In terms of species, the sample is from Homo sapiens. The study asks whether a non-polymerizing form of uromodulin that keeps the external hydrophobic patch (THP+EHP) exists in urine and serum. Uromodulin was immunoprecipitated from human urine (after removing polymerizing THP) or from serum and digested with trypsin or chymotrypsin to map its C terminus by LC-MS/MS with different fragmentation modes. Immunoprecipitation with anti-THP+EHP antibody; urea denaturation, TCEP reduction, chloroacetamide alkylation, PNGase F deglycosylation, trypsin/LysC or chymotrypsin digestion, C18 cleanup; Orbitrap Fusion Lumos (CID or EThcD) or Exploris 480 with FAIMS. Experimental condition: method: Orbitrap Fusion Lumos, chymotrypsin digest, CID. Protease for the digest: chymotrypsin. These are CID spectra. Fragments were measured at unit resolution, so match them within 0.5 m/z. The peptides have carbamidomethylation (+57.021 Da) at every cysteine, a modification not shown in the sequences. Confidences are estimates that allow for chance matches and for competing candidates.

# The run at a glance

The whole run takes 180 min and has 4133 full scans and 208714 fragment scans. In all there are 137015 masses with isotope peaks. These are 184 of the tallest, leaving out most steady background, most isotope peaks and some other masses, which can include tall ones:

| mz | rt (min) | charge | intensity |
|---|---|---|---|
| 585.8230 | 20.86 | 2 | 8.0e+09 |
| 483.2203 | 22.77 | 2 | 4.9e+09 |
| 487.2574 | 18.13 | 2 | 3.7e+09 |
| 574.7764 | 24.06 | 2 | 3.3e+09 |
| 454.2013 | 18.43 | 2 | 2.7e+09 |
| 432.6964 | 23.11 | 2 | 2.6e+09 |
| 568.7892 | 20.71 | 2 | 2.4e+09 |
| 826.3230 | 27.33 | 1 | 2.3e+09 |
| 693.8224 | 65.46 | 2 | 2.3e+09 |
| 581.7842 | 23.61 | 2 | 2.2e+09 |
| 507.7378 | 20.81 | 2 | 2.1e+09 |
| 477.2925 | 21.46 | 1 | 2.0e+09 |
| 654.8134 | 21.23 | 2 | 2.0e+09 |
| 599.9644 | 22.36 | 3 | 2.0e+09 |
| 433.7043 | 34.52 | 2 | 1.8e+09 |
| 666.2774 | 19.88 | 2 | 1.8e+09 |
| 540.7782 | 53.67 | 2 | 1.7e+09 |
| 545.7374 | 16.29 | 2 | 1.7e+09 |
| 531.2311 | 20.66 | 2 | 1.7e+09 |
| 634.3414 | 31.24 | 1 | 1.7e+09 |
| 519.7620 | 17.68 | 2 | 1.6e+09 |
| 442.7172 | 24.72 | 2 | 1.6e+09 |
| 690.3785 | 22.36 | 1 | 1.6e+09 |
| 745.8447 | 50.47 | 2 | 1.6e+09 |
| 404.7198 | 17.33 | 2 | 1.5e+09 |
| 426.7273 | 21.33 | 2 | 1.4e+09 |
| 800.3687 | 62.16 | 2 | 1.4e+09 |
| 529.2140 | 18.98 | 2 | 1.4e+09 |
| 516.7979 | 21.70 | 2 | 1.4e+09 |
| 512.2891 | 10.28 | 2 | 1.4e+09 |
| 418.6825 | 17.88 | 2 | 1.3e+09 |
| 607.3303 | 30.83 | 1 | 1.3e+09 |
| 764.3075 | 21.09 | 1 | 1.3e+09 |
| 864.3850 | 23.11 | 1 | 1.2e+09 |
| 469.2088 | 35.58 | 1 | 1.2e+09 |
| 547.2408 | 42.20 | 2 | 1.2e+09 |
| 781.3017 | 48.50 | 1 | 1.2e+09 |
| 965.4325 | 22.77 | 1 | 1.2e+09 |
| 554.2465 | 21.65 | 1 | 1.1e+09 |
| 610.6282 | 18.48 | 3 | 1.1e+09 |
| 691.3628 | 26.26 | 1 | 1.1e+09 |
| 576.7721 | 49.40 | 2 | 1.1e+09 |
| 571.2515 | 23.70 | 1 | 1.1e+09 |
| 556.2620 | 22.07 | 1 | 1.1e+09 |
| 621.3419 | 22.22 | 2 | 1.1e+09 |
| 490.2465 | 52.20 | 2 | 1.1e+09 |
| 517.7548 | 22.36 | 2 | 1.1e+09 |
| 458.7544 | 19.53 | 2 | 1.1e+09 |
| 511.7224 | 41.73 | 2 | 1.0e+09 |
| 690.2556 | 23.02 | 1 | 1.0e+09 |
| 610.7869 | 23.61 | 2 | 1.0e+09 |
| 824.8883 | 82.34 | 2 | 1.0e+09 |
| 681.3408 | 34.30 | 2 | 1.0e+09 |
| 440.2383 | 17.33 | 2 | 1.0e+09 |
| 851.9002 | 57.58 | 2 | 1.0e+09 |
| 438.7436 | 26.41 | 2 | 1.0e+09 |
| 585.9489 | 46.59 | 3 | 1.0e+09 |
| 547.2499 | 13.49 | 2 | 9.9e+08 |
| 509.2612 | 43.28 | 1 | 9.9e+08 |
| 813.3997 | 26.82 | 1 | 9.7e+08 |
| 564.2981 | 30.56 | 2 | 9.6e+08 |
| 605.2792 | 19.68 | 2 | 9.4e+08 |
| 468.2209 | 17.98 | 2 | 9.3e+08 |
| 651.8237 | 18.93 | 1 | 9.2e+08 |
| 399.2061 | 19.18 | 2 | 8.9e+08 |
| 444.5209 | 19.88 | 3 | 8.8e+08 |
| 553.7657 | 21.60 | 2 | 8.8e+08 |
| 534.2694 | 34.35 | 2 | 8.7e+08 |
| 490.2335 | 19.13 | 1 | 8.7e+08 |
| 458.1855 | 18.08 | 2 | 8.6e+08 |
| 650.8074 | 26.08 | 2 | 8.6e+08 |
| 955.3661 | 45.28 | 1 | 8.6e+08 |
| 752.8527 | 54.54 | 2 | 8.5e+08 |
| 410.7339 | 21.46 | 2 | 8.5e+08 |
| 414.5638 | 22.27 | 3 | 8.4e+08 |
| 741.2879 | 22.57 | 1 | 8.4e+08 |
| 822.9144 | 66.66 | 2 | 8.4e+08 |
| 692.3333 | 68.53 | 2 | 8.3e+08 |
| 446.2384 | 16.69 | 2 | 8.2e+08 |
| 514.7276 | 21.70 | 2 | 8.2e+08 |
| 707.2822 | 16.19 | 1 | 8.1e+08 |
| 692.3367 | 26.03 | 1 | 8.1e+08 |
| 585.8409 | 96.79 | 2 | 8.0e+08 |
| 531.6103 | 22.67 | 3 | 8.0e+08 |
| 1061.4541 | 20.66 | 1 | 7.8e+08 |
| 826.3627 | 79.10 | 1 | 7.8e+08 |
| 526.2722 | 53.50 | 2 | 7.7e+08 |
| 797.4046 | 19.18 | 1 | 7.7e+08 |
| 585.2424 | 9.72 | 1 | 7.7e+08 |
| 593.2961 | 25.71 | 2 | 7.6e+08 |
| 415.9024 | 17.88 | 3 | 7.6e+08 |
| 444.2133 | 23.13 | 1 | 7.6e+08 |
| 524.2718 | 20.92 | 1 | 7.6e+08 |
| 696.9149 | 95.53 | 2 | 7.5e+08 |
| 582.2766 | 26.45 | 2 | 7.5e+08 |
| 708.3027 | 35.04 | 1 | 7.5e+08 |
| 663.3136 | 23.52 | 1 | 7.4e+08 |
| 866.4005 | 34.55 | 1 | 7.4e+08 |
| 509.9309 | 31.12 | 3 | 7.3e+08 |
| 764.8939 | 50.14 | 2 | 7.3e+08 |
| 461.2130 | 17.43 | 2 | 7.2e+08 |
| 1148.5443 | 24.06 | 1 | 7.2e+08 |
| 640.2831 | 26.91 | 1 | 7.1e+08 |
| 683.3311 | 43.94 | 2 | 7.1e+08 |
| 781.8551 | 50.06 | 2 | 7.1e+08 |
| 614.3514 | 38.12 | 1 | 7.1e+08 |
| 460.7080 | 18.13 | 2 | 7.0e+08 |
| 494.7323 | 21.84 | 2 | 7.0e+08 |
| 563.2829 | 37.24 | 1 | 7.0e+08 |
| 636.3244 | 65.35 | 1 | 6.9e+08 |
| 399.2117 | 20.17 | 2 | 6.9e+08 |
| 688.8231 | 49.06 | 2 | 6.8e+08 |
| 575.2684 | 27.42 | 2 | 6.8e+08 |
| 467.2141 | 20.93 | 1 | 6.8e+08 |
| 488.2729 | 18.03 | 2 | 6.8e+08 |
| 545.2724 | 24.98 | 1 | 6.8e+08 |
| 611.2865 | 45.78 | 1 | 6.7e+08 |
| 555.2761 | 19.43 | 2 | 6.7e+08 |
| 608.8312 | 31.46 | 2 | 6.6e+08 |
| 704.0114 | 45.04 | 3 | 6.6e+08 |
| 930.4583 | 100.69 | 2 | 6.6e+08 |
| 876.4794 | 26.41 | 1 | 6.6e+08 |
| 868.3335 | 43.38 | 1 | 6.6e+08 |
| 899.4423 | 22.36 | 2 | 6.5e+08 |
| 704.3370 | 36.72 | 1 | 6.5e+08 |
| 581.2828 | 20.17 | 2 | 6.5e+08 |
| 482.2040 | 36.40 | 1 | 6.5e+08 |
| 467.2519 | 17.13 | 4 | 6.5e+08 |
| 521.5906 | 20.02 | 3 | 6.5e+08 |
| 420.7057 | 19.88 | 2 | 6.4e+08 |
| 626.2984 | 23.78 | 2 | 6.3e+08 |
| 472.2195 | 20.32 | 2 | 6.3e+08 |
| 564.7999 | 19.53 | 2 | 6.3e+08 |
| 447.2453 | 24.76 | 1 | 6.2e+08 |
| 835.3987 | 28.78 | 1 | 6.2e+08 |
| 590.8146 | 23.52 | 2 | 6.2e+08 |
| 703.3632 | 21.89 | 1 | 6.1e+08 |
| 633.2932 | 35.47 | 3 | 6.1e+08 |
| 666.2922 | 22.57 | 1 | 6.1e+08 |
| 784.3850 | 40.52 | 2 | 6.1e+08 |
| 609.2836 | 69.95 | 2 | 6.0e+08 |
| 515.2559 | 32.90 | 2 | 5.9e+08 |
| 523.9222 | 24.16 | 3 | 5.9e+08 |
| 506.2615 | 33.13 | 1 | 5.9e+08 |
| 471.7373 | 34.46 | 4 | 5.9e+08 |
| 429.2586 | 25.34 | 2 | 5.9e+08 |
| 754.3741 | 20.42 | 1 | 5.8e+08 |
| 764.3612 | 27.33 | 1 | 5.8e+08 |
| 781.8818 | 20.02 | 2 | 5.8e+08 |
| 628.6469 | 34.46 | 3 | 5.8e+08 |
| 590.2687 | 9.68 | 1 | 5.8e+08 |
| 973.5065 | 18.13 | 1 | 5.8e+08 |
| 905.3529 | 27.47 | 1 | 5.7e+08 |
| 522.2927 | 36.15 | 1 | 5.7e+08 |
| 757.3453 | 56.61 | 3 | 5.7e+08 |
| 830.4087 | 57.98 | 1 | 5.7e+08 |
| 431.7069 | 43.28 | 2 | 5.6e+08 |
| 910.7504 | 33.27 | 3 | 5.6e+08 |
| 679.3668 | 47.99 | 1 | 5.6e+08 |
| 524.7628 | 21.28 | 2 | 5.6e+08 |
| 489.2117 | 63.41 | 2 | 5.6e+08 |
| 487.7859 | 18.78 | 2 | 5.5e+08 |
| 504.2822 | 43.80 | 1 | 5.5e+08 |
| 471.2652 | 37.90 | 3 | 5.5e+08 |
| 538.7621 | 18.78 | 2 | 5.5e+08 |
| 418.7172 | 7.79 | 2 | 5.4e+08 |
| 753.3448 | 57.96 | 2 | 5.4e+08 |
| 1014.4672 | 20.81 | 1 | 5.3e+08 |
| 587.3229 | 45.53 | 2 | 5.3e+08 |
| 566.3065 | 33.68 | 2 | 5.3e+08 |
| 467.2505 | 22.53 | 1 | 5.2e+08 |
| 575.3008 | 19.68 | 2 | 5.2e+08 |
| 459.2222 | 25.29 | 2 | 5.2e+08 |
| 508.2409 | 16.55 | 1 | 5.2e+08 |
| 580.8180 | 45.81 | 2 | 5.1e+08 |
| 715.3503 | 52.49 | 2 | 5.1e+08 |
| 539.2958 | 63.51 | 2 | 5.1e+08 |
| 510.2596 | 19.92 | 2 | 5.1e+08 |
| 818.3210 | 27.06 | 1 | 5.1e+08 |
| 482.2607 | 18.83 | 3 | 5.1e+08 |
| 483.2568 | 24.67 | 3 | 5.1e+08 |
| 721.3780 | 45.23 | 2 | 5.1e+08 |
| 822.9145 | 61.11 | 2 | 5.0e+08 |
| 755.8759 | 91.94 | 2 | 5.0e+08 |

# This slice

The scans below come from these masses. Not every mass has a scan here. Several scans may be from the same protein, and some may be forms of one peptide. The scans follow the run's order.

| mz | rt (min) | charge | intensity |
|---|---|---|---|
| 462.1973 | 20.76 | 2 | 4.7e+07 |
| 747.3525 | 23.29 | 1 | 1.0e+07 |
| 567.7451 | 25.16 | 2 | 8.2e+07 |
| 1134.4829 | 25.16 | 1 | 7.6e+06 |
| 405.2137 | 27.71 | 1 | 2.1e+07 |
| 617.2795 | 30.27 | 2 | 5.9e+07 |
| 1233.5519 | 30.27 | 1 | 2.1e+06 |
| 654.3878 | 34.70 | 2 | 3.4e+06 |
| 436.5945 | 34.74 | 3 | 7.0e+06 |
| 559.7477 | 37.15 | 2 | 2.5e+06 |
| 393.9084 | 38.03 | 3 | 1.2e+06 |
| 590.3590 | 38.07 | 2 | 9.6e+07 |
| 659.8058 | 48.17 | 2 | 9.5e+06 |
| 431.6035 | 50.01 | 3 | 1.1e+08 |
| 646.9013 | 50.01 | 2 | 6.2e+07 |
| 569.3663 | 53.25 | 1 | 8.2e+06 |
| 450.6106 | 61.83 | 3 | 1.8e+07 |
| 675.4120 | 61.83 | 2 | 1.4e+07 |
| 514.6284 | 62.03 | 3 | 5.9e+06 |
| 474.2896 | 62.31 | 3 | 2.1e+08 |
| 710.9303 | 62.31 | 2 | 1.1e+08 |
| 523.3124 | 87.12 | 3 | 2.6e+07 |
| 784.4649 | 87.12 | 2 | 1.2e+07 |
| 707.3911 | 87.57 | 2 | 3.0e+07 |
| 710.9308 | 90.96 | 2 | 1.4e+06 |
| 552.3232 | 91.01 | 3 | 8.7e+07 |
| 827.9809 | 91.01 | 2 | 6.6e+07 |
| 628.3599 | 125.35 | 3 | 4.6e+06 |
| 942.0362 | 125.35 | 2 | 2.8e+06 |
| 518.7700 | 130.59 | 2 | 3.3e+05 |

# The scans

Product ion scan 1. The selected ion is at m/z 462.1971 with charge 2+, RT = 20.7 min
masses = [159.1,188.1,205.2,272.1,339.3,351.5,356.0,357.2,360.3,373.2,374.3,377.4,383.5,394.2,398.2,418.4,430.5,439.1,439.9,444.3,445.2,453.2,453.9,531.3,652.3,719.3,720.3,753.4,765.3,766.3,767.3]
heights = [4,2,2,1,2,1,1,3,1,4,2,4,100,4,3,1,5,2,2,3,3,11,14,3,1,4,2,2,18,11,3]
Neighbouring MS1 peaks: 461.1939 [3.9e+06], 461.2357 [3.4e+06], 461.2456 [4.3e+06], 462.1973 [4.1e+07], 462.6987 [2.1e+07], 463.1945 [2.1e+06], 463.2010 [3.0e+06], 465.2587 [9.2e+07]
Shortlist:
1. SAPRCM[Oxidation]W - 0.85
2. SAP[Oxidation]RCMW - 0.10
These differ only in where the modification sits.
Protein: Monocyte differentiation antigen CD14 (CD14, P08571)
Identified fragments, taking the likeliest candidate:
- 205.2: y1
- 765.3: y5
- 383.5: y5(2+)
- 719.3: b6
- 394.2: b4-18
- 453.2: prec-18(2+)
- 720.3: b6 13C
- 766.3: y5 13C

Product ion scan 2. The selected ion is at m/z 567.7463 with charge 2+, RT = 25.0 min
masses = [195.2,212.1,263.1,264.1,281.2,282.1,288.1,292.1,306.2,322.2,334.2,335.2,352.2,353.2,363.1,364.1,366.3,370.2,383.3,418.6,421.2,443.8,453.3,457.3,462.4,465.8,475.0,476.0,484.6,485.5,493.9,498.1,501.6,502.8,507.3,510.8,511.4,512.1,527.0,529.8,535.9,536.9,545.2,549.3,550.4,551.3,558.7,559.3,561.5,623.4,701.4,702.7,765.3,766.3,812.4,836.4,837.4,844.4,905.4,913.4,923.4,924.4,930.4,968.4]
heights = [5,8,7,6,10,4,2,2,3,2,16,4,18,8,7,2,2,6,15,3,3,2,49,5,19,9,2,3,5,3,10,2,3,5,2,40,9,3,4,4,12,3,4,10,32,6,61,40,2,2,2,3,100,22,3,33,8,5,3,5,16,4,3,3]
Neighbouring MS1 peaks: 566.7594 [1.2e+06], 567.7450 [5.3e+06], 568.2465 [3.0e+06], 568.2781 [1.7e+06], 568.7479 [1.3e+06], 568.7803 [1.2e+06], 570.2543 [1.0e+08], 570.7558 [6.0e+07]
Relative to scan 1, this peptide measures about 211.10 Da heavier. Recurring here: that scan's y5 and y5(2+). Moved by the same mass: that scan's b6 to 930.4 (b8 here).
Shortlist:
1. NPSAPRCM[Oxidation]W - 0.99
Protein: Monocyte differentiation antigen CD14 (CD14, P08571)
Identified fragments:
- 512.1: y3
- 765.3: y5
- 383.3: y5(2+)
- 836.4: y6
- 923.4: y7
- 462.4: y7(2+)
- 510.8: y8(2+)
- 212.1: b2
- 370.2: b4
- 623.4: b6
- 930.4: b8
- 465.8: b8(2+)
- 334.2: y2-18
- 905.4: y7-18
- 453.3: y7-18(2+)
- 195.2: b2-17
- 281.2: b3-18
- 913.4: b8-17
- 352.2: y2 or b4-18
- 558.7: prec-18(2+)
- 837.4: y6 13C
- 924.4: y7 13C

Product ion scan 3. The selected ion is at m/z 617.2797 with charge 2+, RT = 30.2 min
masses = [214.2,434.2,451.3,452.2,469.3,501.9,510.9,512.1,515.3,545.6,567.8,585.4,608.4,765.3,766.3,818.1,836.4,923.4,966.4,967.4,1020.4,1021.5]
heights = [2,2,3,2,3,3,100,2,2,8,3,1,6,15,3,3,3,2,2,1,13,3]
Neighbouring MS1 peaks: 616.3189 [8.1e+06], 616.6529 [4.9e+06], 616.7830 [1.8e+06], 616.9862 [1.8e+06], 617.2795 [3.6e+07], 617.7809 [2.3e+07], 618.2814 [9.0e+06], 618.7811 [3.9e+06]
Compared with scan 2, the neutral mass is about 99.07 Da heavier. Shared peaks include that scan's y3, y5, y6, y7 and y8(2+). Moved by the same mass: scan 2's b4 to 469.3 (b5 here).
Shortlist:
1. VNPSAPRCM[Oxidation]W - 0.99
Protein: Monocyte differentiation antigen CD14 (CD14, P08571)
Identified fragments:
- 512.1: y3
- 765.3: y5
- 836.4: y6
- 923.4: y7
- 1020.4: y8
- 510.9: y8(2+)
- 567.8: y9(2+)
- 214.2: b2
- 469.3: b5
- 501.9: y8-18(2+)
- 451.3: b5-18
- 608.4: prec-18(2+)
- 766.3: y5 13C
- 1021.5: y8 13C

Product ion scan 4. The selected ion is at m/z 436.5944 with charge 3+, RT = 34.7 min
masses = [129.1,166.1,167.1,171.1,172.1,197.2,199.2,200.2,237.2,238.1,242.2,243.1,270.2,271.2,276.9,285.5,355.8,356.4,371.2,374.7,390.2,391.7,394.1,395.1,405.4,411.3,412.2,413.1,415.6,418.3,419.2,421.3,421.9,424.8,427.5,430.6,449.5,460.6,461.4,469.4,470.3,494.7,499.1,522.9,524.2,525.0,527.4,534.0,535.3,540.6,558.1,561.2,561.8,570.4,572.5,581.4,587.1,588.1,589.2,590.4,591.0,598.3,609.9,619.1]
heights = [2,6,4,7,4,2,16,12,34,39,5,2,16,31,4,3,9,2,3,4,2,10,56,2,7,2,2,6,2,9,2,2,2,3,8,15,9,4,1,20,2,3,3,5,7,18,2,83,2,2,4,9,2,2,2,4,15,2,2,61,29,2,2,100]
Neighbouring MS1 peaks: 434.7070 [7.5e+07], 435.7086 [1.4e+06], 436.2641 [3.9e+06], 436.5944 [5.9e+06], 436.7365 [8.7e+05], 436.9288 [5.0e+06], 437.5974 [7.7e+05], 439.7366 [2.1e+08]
Shortlist:
1. AGLEQVPKGLPAK - 0.98
Protein: Monocyte differentiation antigen CD14 (CD14, P08571)
Identified fragments:
- 355.8: y7(2+)
- 405.4: y8(2+)
- 469.4: y9(2+)
- 534.0: y10(2+)
- 590.4: y11(2+)
- 394.1: y11(3+)
- 619.1: y12(2+)
- 242.2: b3
- 371.2: b4
- 499.1: b5
- 598.3: b6
- 525.0: y10-18(2+)
- 430.6: prec-18(3+)

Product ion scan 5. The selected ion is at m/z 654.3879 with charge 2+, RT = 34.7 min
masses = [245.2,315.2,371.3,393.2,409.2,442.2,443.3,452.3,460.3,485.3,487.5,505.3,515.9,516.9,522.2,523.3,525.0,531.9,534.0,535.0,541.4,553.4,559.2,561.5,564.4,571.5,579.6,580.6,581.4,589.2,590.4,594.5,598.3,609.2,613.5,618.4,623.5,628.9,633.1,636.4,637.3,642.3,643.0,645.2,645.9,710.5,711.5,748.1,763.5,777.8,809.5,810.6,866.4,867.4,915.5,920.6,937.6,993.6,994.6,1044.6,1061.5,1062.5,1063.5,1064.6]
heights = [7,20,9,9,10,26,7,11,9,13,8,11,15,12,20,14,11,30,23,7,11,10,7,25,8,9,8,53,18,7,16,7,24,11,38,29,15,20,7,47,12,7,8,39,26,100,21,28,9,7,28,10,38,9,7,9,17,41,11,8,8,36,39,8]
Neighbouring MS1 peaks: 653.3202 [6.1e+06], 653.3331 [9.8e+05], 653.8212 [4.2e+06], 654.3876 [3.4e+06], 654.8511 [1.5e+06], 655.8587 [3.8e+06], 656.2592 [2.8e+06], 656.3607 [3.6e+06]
Same neutral mass as scan 4, in a different charge state and at about the same time. The peaks in common include scan 4's b4, b6, y10(2+) and y11(2+).
Shortlist:
1. AGLEQVPKGLPAK - 0.99
Protein: Monocyte differentiation antigen CD14 (CD14, P08571)
Identified fragments:
- 315.2: y3
- 485.3: y5
- 613.5: y6
- 710.5: y7
- 809.5: y8
- 937.6: y9
- 534.0: y10(2+)
- 590.4: y11(2+)
- 371.3: b4
- 598.3: b6
- 993.6: b10
- 645.2: prec-18(2+)
- 711.5: y7 13C
- 810.6: y8 13C
- 994.6: b10 13C

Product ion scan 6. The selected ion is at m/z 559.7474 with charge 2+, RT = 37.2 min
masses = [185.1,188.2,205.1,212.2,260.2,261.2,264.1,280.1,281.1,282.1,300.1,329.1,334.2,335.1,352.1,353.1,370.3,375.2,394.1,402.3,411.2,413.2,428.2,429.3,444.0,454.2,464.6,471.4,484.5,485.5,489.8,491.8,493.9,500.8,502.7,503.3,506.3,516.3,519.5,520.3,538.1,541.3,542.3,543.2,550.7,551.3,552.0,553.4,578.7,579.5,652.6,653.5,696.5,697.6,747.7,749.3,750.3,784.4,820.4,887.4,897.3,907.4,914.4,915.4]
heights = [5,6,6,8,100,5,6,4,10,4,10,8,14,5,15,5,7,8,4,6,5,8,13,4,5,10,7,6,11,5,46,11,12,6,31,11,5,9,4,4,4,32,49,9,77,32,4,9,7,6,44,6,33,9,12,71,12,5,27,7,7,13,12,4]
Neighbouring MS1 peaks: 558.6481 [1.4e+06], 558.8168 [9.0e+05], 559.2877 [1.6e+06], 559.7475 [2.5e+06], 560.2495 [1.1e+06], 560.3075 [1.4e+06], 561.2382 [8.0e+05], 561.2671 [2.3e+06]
Against scan 2, this peptide measures about 16.00 Da lighter. Recurring here: scan 2's b2 and b4. Moved by the same mass, divided by the ion's charge: that scan's b8 to 914.4, y5 to 749.3, y5(2+) to 375.2, y6 to 820.4, y7 to 907.4.
Shortlist:
1. NPSAPRCMW - 0.99
Protein: Monocyte differentiation antigen CD14 (CD14, P08571)
Identified fragments:
- 205.1: y1
- 749.3: y5
- 375.2: y5(2+)
- 820.4: y6
- 907.4: y7
- 454.2: y7(2+)
- 502.7: y8(2+)
- 212.2: b2
- 370.3: b4
- 914.4: b8
- 493.9: y8-18(2+)
- 281.1: b3-18
- 352.1: b4-18
- 897.3: b8-17
- 550.7: prec-18(2+)
- 750.3: y5 13C
- 915.4: b8 13C

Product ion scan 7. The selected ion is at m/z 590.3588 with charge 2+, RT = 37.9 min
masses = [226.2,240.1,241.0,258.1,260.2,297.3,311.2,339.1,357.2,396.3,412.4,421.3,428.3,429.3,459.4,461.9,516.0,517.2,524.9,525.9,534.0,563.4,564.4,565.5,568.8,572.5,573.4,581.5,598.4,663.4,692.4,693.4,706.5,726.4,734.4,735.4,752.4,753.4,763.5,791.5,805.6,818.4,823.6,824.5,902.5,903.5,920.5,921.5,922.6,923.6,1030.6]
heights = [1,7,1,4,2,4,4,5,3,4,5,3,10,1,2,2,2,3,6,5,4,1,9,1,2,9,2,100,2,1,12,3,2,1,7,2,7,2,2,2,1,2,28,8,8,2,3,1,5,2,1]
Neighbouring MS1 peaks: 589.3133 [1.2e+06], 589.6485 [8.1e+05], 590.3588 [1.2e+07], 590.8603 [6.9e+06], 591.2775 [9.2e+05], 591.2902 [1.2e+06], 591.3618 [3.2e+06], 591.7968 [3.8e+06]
Shortlist:
1. EQVPKGLPAKL - 0.99
Protein: Monocyte differentiation antigen CD14 (CD14, P08571)
Identified fragments:
- 260.2: y2
- 428.3: y4
- 823.6: y8
- 412.4: y8(2+)
- 922.6: y9
- 258.1: b2
- 357.2: b3
- 752.4: b7
- 920.5: b9
- 240.1: b2-18
- 339.1: b3-18
- 564.4: b5-18
- 734.4: b7-18
- 902.5: b9-18
- 581.5: prec-18(2+)
- 429.3: y4 13C
- 565.5: b5-18 13C
- 753.4: b7 13C
- 824.5: y8 13C
- 921.5: b9 13C
- 923.6: y9 13C

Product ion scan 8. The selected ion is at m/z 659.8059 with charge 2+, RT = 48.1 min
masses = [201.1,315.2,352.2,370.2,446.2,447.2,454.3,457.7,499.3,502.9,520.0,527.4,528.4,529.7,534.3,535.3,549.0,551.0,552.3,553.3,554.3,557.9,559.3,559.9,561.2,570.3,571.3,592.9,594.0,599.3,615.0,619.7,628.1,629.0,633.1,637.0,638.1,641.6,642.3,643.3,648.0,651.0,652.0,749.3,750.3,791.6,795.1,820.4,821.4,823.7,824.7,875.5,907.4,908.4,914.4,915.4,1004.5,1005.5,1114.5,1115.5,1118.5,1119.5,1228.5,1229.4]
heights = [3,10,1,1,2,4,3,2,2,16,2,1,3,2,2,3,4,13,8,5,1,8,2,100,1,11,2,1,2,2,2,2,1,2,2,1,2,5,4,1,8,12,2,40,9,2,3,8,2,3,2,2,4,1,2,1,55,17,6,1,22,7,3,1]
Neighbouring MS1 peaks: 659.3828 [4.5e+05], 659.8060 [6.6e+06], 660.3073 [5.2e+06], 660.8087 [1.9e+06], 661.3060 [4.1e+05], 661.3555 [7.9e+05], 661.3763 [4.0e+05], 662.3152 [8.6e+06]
Compared with scan 6, the neutral mass is about 200.12 Da heavier. Recurring here: scan 6's y5, y6, y7, y7(2+) and y8(2+). Shifted by that mass: scan 6's b4 to 570.3 (b6 here), b8 to 1114.5 (b10 here).
Shortlist:
1. TVNPSAPRCMW - 0.99
Protein: Monocyte differentiation antigen CD14 (CD14, P08571)
Identified fragments:
- 749.3: y5
- 820.4: y6
- 907.4: y7
- 454.3: y7(2+)
- 1004.5: y8
- 502.9: y8(2+)
- 1118.5: y9
- 559.9: y9(2+)
- 201.1: b2
- 315.2: b3
- 499.3: b5
- 570.3: b6
- 1114.5: b10
- 557.9: b10(2+)
- 551.0: y9-18(2+)
- 552.3: b6-18
- 651.0: prec-18(2+)
- 571.3: b6 13C
- 750.3: y5 13C
- 821.4: y6 13C
- 908.4: y7 13C
- 1005.5: y8 13C
- 1115.5: b10 13C
- 1119.5: y9 13C

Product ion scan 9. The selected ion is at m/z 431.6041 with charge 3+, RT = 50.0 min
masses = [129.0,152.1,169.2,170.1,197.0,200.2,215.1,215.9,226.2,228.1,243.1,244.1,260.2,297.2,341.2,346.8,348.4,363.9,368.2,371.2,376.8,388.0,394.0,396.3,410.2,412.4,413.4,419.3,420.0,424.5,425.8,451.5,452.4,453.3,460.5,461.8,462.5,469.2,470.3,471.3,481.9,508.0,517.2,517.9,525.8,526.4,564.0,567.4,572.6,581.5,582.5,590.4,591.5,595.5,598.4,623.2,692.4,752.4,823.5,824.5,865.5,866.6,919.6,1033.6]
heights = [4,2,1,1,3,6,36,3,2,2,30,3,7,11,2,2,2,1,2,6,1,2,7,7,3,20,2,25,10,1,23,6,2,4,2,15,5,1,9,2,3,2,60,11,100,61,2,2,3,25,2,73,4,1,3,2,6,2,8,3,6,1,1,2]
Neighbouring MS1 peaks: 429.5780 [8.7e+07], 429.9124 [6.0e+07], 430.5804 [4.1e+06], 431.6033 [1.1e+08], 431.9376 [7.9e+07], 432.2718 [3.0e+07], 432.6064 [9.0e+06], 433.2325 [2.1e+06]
Against scan 7, the neutral mass is about 113.09 Da heavier. The peaks in common include scan 7's y2, y8 and y8(2+). Shifted by that mass: that scan's b2 to 371.2 (b3 here), b3 to 470.3 (b4 here), b7 to 865.5 (b8 here), b9 to 1033.6 (b10 here).
Shortlist:
1. LEQVPKGLPAKL - 0.99
Protein: Monocyte differentiation antigen CD14 (CD14, P08571)
Identified fragments:
- 260.2: y2
- 598.4: y6
- 823.5: y8
- 412.4: y8(2+)
- 461.8: y9(2+)
- 525.8: y10(2+)
- 590.4: y11(2+)
- 243.1: b2
- 371.2: b3
- 470.3: b4
- 567.4: b5
- 752.4: b7
- 865.5: b8
- 481.9: b9(2+)
- 1033.6: b10
- 517.2: b10(2+)
- 410.2: y4-18
- 215.1: a2
- 581.5: b11(2+) or y11-18(2+)
- 425.8: prec-18(3+)
- 471.3: b4 13C
- 824.5: y8 13C
- 866.6: b8 13C

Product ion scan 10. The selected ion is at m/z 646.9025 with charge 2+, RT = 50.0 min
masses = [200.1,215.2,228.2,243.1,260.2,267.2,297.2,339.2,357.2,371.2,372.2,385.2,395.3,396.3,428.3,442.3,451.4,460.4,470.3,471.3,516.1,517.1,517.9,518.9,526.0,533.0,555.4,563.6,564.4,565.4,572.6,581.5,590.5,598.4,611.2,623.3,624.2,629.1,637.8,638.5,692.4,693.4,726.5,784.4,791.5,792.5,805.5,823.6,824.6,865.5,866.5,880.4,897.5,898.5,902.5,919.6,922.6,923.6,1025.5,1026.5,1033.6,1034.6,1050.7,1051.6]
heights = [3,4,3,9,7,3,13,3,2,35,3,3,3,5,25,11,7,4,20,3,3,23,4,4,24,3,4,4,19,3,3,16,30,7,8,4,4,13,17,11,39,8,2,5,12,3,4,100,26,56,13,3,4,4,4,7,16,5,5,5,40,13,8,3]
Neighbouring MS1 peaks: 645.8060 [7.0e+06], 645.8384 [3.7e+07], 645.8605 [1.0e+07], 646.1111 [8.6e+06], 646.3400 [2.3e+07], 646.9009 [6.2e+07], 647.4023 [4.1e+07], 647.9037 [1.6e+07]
Same neutral mass as scan 9, at another charge and at about the same time. Recurring here: scan 9's b4, b8, b10, y2, y6, y8, y10(2+) and y11(2+).
Shortlist:
1. LEQVPKGLPAKL - 0.99
Protein: Monocyte differentiation antigen CD14 (CD14, P08571)
Identified fragments:
- 260.2: y2
- 428.3: y4
- 598.4: y6
- 726.5: y7
- 823.6: y8
- 922.6: y9
- 1050.7: y10
- 526.0: y10(2+)
- 590.5: y11(2+)
- 243.1: b2
- 371.2: b3
- 470.3: b4
- 865.5: b8
- 1033.6: b10
- 805.5: y8-18
- 215.2: a2
- 442.3: a4
- 637.8: prec-18(2+)
- 372.2: b3 13C
- 471.3: b4 13C
- 824.6: y8 13C
- 866.5: b8 13C
- 923.6: y9 13C
- 1034.6: b10 13C
- 1051.6: y10 13C

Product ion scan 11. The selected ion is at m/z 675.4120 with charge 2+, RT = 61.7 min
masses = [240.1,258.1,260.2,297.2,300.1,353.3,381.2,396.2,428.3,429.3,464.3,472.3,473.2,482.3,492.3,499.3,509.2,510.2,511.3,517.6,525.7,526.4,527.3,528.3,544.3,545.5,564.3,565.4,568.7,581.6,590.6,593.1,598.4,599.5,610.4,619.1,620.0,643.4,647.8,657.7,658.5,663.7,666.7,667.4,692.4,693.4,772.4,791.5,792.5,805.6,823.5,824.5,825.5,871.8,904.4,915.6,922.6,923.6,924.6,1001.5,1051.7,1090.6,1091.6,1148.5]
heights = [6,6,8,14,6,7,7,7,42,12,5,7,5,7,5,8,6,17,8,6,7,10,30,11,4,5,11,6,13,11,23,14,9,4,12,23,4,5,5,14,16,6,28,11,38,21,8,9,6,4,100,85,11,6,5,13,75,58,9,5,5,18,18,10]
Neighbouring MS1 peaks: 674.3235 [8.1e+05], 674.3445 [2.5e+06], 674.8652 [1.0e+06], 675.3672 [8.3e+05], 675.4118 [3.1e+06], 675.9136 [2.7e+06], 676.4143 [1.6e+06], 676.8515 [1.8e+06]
Relative to scan 9, the neutral mass is about 57.02 Da heavier. Shared peaks include scan 9's y2, y6, y8 and y11(2+). Shifted by that mass: scan 9's b2 to 300.1 (b3 here), b4 to 527.3 (b5 here), b10 to 1090.6 (b11 here).
Shortlist:
1. GLEQVPKGLPAKL - 0.99
Protein: Monocyte differentiation antigen CD14 (CD14, P08571)
Identified fragments:
- 260.2: y2
- 598.4: y6
- 823.5: y8
- 922.6: y9
- 590.6: y11(2+)
- 300.1: b3
- 527.3: b5
- 1090.6: b11
- 509.2: b5-18
- 510.2: b5-17
- 791.5: b8-18
- 904.4: b9-18
- 499.3: a5
- 428.3: y4 or b4
- 666.7: prec-18(2+)
- 528.3: b5 13C
- 599.5: y6 13C

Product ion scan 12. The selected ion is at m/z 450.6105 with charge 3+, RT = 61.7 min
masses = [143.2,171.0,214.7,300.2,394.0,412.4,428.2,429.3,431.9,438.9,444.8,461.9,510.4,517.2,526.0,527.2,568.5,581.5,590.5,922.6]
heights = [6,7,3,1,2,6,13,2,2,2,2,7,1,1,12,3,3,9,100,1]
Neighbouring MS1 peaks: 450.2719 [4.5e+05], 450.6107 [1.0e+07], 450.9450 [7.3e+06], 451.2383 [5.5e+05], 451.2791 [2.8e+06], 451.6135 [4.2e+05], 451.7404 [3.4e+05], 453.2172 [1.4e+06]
Against scan 9, the neutral mass is about 57.02 Da heavier. Recurring here: scan 9's y8(2+), y10(2+) and y11(2+). Moved by the same mass: scan 9's b2 to 300.2 (b3 here).
Shortlist:
1. GLEQVPKGLPAKL - 0.99
Protein: Monocyte differentiation antigen CD14 (CD14, P08571)
Identified fragments:
- 428.2: y4
- 412.4: y8(2+)
- 526.0: y10(2+)
- 590.5: y11(2+)
- 171.0: b2
- 300.2: b3
- 581.5: y11-18(2+)
- 143.2: a2
- 444.8: prec-18(3+)
- 429.3: y4 13C

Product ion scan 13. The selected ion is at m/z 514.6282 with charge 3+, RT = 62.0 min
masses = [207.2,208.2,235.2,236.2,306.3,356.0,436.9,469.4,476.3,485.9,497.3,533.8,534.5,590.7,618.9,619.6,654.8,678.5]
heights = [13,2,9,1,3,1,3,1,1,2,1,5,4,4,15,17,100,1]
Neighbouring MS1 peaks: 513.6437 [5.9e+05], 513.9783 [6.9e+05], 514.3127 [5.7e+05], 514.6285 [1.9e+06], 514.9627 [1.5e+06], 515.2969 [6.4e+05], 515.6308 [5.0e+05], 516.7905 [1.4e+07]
Compared with scan 4, the neutral mass is about 234.10 Da heavier. Recurring here: that scan's y10(2+), y11(2+) and y12(2+).
Shortlist:
1. SFAGLEQVPKGLPAK - 0.90
Protein: Monocyte differentiation antigen CD14 (CD14, P08571)
Identified fragments:
- 533.8: y10(2+)
- 590.7: y11(2+)
- 618.9: y12(2+)
- 654.8: y13(2+)
- 436.9: y13(3+)
- 235.2: b2
- 306.3: b3
- 207.2: a2

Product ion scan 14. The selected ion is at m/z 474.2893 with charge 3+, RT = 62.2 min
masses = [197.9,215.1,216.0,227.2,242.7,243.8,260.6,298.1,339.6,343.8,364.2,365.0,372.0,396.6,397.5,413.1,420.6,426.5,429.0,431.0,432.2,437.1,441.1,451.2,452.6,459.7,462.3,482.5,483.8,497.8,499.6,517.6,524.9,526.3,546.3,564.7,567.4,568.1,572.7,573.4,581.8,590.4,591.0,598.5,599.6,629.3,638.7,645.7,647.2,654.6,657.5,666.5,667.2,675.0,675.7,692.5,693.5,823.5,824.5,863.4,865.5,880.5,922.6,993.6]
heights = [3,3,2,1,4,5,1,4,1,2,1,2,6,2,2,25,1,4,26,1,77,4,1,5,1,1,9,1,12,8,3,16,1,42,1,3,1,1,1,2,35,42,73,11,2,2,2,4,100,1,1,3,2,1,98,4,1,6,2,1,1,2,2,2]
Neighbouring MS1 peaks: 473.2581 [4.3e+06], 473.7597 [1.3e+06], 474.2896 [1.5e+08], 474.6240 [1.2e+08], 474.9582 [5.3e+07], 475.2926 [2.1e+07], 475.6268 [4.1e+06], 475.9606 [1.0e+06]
Compared with scan 4, the neutral mass is about 113.08 Da heavier. Shifted by that mass, divided by the ion's charge: scan 4's y9(2+) to 526.3 (y10(2+) here), y10(2+) to 590.4 (y11(2+) here), y11(2+) to 647.2 (y12(2+) here), y12(2+) to 675.7 (y13(2+) here).
Shortlist:
1. AGLEQVPKGLPAKL - 0.99
Protein: Monocyte differentiation antigen CD14 (CD14, P08571)
Identified fragments:
- 526.3: y10(2+)
- 590.4: y11(2+)
- 647.2: y12(2+)
- 675.7: y13(2+)
- 993.6: b10
- 497.8: b10(2+)
- 581.8: b12(2+)
- 645.7: b13(2+)
- 517.6: y10-17(2+)
- 666.5: y13-18(2+)
- 598.5: y6 or b6

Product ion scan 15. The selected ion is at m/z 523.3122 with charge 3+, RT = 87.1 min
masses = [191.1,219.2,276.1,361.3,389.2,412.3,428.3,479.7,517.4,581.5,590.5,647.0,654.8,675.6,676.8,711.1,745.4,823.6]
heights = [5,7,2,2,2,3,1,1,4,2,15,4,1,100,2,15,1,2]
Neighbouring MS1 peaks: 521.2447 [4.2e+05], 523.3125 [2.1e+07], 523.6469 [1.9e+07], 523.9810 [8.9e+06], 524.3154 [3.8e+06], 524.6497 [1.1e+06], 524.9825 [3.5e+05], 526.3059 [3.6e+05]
Relative to scan 14, this peptide measures about 147.07 Da heavier. Recurring here: that scan's y11(2+), y12(2+) and y13(2+).
Shortlist:
1. FAGLEQVPKGLPAKL - 0.99
Protein: Monocyte differentiation antigen CD14 (CD14, P08571)
Identified fragments:
- 428.3: y4
- 823.6: y8
- 412.3: y8(2+)
- 590.5: y11(2+)
- 647.0: y12(2+)
- 675.6: y13(2+)
- 711.1: y14(2+)
- 219.2: b2
- 276.1: b3
- 389.2: b4
- 745.4: b7
- 191.1: a2
- 361.3: a4

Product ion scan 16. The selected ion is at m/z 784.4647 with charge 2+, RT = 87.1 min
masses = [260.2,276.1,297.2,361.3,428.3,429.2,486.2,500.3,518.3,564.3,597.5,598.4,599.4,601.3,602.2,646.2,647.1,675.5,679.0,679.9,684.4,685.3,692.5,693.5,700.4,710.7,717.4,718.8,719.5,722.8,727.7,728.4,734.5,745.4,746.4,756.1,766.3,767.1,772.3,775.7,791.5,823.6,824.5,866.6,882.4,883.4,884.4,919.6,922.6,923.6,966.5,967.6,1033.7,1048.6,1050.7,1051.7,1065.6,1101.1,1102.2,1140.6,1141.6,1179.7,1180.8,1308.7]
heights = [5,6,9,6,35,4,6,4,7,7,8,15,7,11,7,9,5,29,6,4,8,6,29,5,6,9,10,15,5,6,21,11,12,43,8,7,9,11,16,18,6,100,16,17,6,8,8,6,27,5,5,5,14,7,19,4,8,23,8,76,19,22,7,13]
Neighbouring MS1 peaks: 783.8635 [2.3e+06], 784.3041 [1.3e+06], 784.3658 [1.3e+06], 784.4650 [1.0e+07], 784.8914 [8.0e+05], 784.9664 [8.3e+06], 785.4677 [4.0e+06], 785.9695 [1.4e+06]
The same neutral mass as scan 15, at another charge and at about the same time. The peaks in common include that scan's b3, b7, y4, y8 and y13(2+).
Shortlist:
1. FAGLEQVPKGLPAKL - 0.99
Protein: Monocyte differentiation antigen CD14 (CD14, P08571)
Identified fragments:
- 260.2: y2
- 428.3: y4
- 598.4: y6
- 823.6: y8
- 922.6: y9
- 1050.7: y10
- 1179.7: y11
- 675.5: y13(2+)
- 276.1: b3
- 518.3: b5
- 646.2: b6
- 745.4: b7
- 1140.6: b11
- 1308.7: b13
- 1033.7: y10-17
- 500.3: b5-18
- 728.4: b7-17
- 361.3: a4
- 717.4: a7
- 775.7: prec-18(2+)
- 429.2: y4 13C
- 599.4: y6 13C
- 746.4: b7 13C
- 824.5: y8 13C
- 923.6: y9 13C
- 1051.7: y10 13C
- 1141.6: b11 13C
- 1180.8: y11 13C

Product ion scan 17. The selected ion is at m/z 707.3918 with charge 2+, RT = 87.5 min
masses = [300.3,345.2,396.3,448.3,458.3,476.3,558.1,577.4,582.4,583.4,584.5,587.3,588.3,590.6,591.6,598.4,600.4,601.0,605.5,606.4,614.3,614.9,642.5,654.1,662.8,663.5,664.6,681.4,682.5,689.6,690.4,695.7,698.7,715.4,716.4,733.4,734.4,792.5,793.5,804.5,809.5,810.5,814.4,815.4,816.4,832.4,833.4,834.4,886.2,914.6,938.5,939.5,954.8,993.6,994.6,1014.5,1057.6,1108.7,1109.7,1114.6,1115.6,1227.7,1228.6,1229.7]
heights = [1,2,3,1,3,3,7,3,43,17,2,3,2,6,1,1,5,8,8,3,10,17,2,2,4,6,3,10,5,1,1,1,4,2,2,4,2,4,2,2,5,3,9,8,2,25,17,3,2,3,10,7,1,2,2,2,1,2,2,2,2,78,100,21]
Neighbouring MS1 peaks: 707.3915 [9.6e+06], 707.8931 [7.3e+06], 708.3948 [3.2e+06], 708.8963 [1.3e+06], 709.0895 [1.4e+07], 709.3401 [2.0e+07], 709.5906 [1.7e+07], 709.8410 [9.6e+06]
Shortlist:
1. SFAGLEQVPKGLPA - 0.99
Protein: Monocyte differentiation antigen CD14 (CD14, P08571)
Identified fragments:
- 582.4: y6
- 681.4: y7
- 809.5: y8
- 938.5: y9
- 1108.7: y11
- 476.3: b5
- 733.4: b7
- 832.4: b8
- 1057.6: b10
- 1114.6: b11
- 1227.7: b12
- 614.3: b12(2+)
- 663.5: y7-18
- 792.5: y8-17
- 345.2: b4-18
- 458.3: b5-18
- 587.3: b6-18
- 715.4: b7-18
- 814.4: b8-18
- 577.4: a6
- 605.5: b6 or b12-18(2+)
- 583.4: y6 13C
- 664.6: y7-18 13C
- 682.5: y7 13C
- 734.4: b7 13C
- 793.5: y8-17 13C
- 810.5: y8 13C
- 833.4: b8 13C
- 939.5: y9 13C

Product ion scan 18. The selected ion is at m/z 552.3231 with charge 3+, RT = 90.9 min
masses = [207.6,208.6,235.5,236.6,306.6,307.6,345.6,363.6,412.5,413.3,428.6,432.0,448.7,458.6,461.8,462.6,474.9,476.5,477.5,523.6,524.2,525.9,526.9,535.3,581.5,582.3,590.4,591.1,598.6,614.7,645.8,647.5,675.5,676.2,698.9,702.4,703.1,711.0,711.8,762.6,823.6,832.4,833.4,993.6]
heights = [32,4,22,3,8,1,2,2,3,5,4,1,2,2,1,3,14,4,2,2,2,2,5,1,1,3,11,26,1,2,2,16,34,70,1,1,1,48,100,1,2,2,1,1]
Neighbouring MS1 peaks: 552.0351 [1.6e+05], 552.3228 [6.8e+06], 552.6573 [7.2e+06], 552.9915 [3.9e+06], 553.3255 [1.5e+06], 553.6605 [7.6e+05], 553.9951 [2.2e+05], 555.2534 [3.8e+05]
Compared with scan 15, this peptide measures about 87.03 Da heavier. Shared peaks include scan 15's y4, y8(2+), y11(2+), y13(2+) and y14(2+). Moved by the same mass: that scan's b2 to 306.6 (b3 here), b4 to 476.5 (b5 here).
Shortlist:
1. SFAGLEQVPKGLPAKL - 0.99
Protein: Monocyte differentiation antigen CD14 (CD14, P08571)
Identified fragments:
- 428.6: y4
- 412.5: y8(2+)
- 590.4: y11(2+)
- 675.5: y13(2+)
- 711.0: y14(2+)
- 235.5: b2
- 306.6: b3
- 476.5: b5
- 614.7: b12(2+)
- 458.6: b5-18
- 477.5: b5 13C

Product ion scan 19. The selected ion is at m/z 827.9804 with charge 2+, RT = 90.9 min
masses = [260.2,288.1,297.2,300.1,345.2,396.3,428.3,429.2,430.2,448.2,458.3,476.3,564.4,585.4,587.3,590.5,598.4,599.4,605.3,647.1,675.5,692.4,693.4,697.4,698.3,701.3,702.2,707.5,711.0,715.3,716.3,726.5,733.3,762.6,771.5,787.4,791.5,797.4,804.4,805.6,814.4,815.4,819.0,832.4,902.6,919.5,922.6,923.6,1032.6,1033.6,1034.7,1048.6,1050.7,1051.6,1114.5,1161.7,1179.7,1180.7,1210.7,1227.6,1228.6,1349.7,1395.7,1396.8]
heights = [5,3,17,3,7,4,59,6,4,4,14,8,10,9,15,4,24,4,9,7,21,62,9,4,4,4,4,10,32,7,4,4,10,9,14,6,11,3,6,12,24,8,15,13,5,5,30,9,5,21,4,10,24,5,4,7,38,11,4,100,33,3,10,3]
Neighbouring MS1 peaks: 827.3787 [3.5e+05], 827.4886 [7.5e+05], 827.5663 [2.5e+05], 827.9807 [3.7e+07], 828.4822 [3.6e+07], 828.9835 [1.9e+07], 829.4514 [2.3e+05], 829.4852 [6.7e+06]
Same neutral mass as scan 18, in a different charge state and at about the same time. The peaks in common include that scan's b5, y4, y11(2+), y13(2+) and y14(2+).
Shortlist:
1. SFAGLEQVPKGLPAKL - 0.99
Protein: Monocyte differentiation antigen CD14 (CD14, P08571)
Identified fragments:
- 260.2: y2
- 428.3: y4
- 598.4: y6
- 726.5: y7
- 922.6: y9
- 1050.7: y10
- 1179.7: y11
- 590.5: y11(2+)
- 647.1: y12(2+)
- 1349.7: y13
- 675.5: y13(2+)
- 711.0: y14(2+)
- 476.3: b5
- 605.3: b6
- 733.3: b7
- 832.4: b8
- 1114.5: b11
- 1227.6: b12
- 1395.7: b14
- 762.6: b15(2+)
- 1032.6: y10-18
- 1033.6: y10-17
- 1161.7: y11-18
- 288.1: b3-18
- 345.2: b4-18
- 458.3: b5-18
- 587.3: b6-18
- 715.3: b7-18
- 814.4: b8-18
- 1210.7: b12-17
- 448.2: a5
- 804.4: a8
- 819.0: prec-18(2+)
- 429.2: y4 13C
- 599.4: y6 13C
- 923.6: y9 13C
- 1034.7: y10-17 13C
- 1051.6: y10 13C
- 1180.7: y11 13C
- 1228.6: b12 13C
- 1396.8: b14 13C

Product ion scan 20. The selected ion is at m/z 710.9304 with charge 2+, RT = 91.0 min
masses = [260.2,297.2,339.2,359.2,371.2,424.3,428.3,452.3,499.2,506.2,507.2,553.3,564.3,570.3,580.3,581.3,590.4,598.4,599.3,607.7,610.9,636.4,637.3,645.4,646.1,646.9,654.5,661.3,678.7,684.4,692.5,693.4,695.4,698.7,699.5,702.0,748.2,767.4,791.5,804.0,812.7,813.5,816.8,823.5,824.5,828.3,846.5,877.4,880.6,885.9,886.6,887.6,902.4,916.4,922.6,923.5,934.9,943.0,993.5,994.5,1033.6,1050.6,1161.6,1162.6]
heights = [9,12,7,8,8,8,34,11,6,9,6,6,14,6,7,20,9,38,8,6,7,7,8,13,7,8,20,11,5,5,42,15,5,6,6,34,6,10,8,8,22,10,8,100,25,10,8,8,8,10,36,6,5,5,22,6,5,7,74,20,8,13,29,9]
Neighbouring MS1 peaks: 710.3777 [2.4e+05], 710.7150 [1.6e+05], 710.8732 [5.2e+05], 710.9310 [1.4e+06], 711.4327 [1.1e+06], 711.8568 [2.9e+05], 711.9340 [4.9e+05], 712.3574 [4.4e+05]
Same neutral mass as scan 14, in a different charge state, but 29 min later. The peaks in common include that scan's b10, b13(2+), y11(2+) and y12(2+).
Shortlist:
1. AGLEQVPKGLPAKL - 0.99
Protein: Monocyte differentiation antigen CD14 (CD14, P08571)
Identified fragments:
- 260.2: y2
- 428.3: y4
- 598.4: y6
- 823.5: y8
- 922.6: y9
- 1050.6: y10
- 590.4: y11(2+)
- 646.9: y12(2+)
- 371.2: b4
- 499.2: b5
- 695.4: b7
- 880.6: b9
- 993.5: b10
- 1161.6: b12
- 645.4: b13(2+)
- 1033.6: y10-17
- 580.3: b6-18
- 570.3: a6
- 581.3: b6-17 or y6-17
- 702.0: prec-18(2+)
- 599.3: y6 13C
- 824.5: y8 13C
- 923.5: y9 13C
- 994.5: b10 13C

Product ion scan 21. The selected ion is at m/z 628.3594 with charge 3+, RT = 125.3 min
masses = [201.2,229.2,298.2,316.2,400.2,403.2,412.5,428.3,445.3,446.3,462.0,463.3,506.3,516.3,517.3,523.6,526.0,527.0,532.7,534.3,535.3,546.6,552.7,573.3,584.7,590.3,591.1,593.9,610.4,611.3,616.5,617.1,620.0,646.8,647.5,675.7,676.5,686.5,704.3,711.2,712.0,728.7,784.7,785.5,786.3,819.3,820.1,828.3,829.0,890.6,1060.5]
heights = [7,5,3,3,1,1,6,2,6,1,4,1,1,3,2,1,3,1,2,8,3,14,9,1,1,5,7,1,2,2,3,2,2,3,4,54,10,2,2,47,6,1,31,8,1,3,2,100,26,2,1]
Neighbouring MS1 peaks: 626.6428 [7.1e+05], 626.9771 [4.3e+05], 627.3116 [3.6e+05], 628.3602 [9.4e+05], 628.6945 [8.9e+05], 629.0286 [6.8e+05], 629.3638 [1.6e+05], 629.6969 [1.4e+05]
Against scan 18, this peptide measures about 228.11 Da heavier. The peaks in common include scan 18's y8(2+), y13(2+) and y14(2+). Moved by the same mass: scan 18's b3 to 534.3 (b5 here).
Shortlist:
1. N[Deamidated]LSFAGLEQVPKGLPAKL - 0.95
Protein: Monocyte differentiation antigen CD14 (CD14, P08571)
Identified fragments:
- 412.5: y8(2+)
- 462.0: y9(2+)
- 526.0: y10(2+)
- 646.8: y12(2+)
- 675.7: y13(2+)
- 711.2: y14(2+)
- 784.7: y15(2+)
- 828.3: y16(2+)
- 552.7: y16(3+)
- 229.2: b2
- 316.2: b3
- 534.3: b5
- 546.6: y16-18(3+)
- 298.2: b3-18
- 445.3: b4-18
- 516.3: b5-18
- 201.2: a2
- 446.3: b4-18 13C
- 517.3: b5-18 13C
- 535.3: b5 13C

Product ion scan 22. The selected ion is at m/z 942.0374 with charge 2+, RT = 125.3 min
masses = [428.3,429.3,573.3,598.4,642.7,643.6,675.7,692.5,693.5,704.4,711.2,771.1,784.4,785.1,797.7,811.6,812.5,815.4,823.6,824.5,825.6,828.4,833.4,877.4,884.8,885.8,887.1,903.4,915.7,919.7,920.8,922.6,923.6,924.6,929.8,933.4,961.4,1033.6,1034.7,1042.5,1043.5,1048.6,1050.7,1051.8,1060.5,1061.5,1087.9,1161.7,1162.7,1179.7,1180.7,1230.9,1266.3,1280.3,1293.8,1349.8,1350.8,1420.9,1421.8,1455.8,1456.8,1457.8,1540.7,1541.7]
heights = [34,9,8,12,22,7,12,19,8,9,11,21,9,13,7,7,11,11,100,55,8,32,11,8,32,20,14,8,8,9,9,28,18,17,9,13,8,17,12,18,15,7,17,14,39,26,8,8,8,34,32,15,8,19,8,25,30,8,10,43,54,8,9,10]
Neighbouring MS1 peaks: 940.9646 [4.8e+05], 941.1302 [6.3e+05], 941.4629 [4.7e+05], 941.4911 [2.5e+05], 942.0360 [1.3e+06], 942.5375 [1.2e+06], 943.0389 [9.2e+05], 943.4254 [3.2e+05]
The same neutral mass as scan 21, in a different charge state and at about the same time. The peaks in common include scan 21's y13(2+), y14(2+) and y16(2+).
Shortlist:
1. N[Deamidated]LSFAGLEQVPKGLPAKL - 0.75
Protein: Monocyte differentiation antigen CD14 (CD14, P08571), if the peptide is right
Identified fragments:
- 428.3: y4
- 598.4: y6
- 823.6: y8
- 922.6: y9
- 1050.7: y10
- 1179.7: y11
- 1349.8: y13
- 675.7: y13(2+)
- 1420.9: y14
- 711.2: y14(2+)
- 828.4: y16(2+)
- 884.8: y17(2+)
- 704.4: b7
- 833.4: b8
- 961.4: b9
- 1060.5: b10
- 1455.8: b14
- 812.5: b16(2+)
- 1033.6: y10-17
- 1161.7: y11-18
- 1162.7: y11-17
- 573.3: b6-18
- 815.4: b8-18
- 1042.5: b10-18
- 429.3: y4 13C
- 824.5: y8 13C
- 923.6: y9 13C
- 1034.7: y10-17 13C
- 1051.8: y10 13C
- 1061.5: b10 13C
- 1180.7: y11 13C

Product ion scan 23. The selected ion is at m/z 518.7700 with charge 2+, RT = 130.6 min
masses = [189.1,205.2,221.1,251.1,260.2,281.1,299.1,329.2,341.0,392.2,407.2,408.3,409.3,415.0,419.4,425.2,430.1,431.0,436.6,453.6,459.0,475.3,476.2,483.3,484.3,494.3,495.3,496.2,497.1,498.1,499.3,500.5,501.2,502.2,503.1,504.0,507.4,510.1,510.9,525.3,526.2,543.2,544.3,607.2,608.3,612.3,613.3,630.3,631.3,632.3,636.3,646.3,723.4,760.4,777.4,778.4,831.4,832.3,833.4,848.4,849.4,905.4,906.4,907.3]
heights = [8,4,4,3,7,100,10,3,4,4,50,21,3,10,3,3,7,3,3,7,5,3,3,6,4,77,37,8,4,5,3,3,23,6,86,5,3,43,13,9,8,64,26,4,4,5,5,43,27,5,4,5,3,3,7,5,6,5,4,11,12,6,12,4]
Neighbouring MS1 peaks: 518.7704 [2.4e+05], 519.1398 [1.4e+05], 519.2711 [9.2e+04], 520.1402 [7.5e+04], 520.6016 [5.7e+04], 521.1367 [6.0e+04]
Shortlist:
1. NSLN[Deamidated]LSFAGL - 0.50
2. N[Deamidated]SLNLSFAGL - 0.40
These differ only in where the modification sits.
Protein: Monocyte differentiation antigen CD14 (CD14, P08571)
Identified fragments, taking the likeliest candidate:
- 189.1: y2
- 260.2: y3
- 407.2: y4
- 494.3: y5
- 430.1: b4
- 543.2: b5
- 630.3: b6
- 777.4: b7
- 848.4: b8
- 525.3: b5-18
- 612.3: b6-18
- 760.4: b7-17
- 831.4: b8-17
- 510.1: prec-18(2+)
- 544.3: b5 13C

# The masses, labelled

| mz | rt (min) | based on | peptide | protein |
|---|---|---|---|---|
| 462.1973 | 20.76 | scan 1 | SAPRCM[Oxidation]W (site uncertain) | CD14 |
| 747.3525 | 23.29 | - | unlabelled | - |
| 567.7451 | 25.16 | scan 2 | NPSAPRCM[Oxidation]W | CD14 |
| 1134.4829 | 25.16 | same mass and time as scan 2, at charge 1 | NPSAPRCM[Oxidation]W | CD14 |
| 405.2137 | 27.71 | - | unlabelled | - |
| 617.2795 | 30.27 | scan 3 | VNPSAPRCM[Oxidation]W | CD14 |
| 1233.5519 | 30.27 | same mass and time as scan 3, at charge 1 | VNPSAPRCM[Oxidation]W | CD14 |
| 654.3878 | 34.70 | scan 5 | AGLEQVPKGLPAK | CD14 |
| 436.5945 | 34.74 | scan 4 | AGLEQVPKGLPAK | CD14 |
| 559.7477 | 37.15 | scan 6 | NPSAPRCMW | CD14 |
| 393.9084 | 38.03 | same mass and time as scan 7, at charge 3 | EQVPKGLPAKL | CD14 |
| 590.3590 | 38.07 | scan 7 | EQVPKGLPAKL | CD14 |
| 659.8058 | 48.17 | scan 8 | TVNPSAPRCMW | CD14 |
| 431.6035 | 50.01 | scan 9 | LEQVPKGLPAKL | CD14 |
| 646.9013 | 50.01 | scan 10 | LEQVPKGLPAKL | CD14 |
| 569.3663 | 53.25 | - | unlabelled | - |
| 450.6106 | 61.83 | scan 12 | GLEQVPKGLPAKL | CD14 |
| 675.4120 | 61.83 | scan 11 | GLEQVPKGLPAKL | CD14 |
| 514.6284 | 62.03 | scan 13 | SFAGLEQVPKGLPAK | CD14 |
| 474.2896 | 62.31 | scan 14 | AGLEQVPKGLPAKL | CD14 |
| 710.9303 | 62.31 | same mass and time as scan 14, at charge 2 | AGLEQVPKGLPAKL | CD14 |
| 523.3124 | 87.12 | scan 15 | FAGLEQVPKGLPAKL | CD14 |
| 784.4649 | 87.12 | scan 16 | FAGLEQVPKGLPAKL | CD14 |
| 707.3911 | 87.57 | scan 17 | SFAGLEQVPKGLPA | CD14 |
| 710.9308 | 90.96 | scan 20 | AGLEQVPKGLPAKL | CD14 |
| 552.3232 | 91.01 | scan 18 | SFAGLEQVPKGLPAKL | CD14 |
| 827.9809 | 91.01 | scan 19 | SFAGLEQVPKGLPAKL | CD14 |
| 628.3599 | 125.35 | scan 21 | N[Deamidated]LSFAGLEQVPKGLPAKL | CD14 |
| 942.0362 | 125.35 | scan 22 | N[Deamidated]LSFAGLEQVPKGLPAKL (uncertain) | CD14, if the peptide is right |
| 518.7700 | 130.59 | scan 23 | NSLN[Deamidated]LSFAGL (site uncertain) | CD14 |

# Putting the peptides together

- Scans 1, 2, 3, 4, 5, 6, 7, 8, 9, 10, 11, 12, 13, 14, 15, 16, 17, 18, 19, 20, 21 and 23: 15 peptides of Monocyte differentiation antigen CD14 (CD14, P08571). These scans cover residues 264-274 and 279-299 of its 375 residues. Scan 22 may belong here too.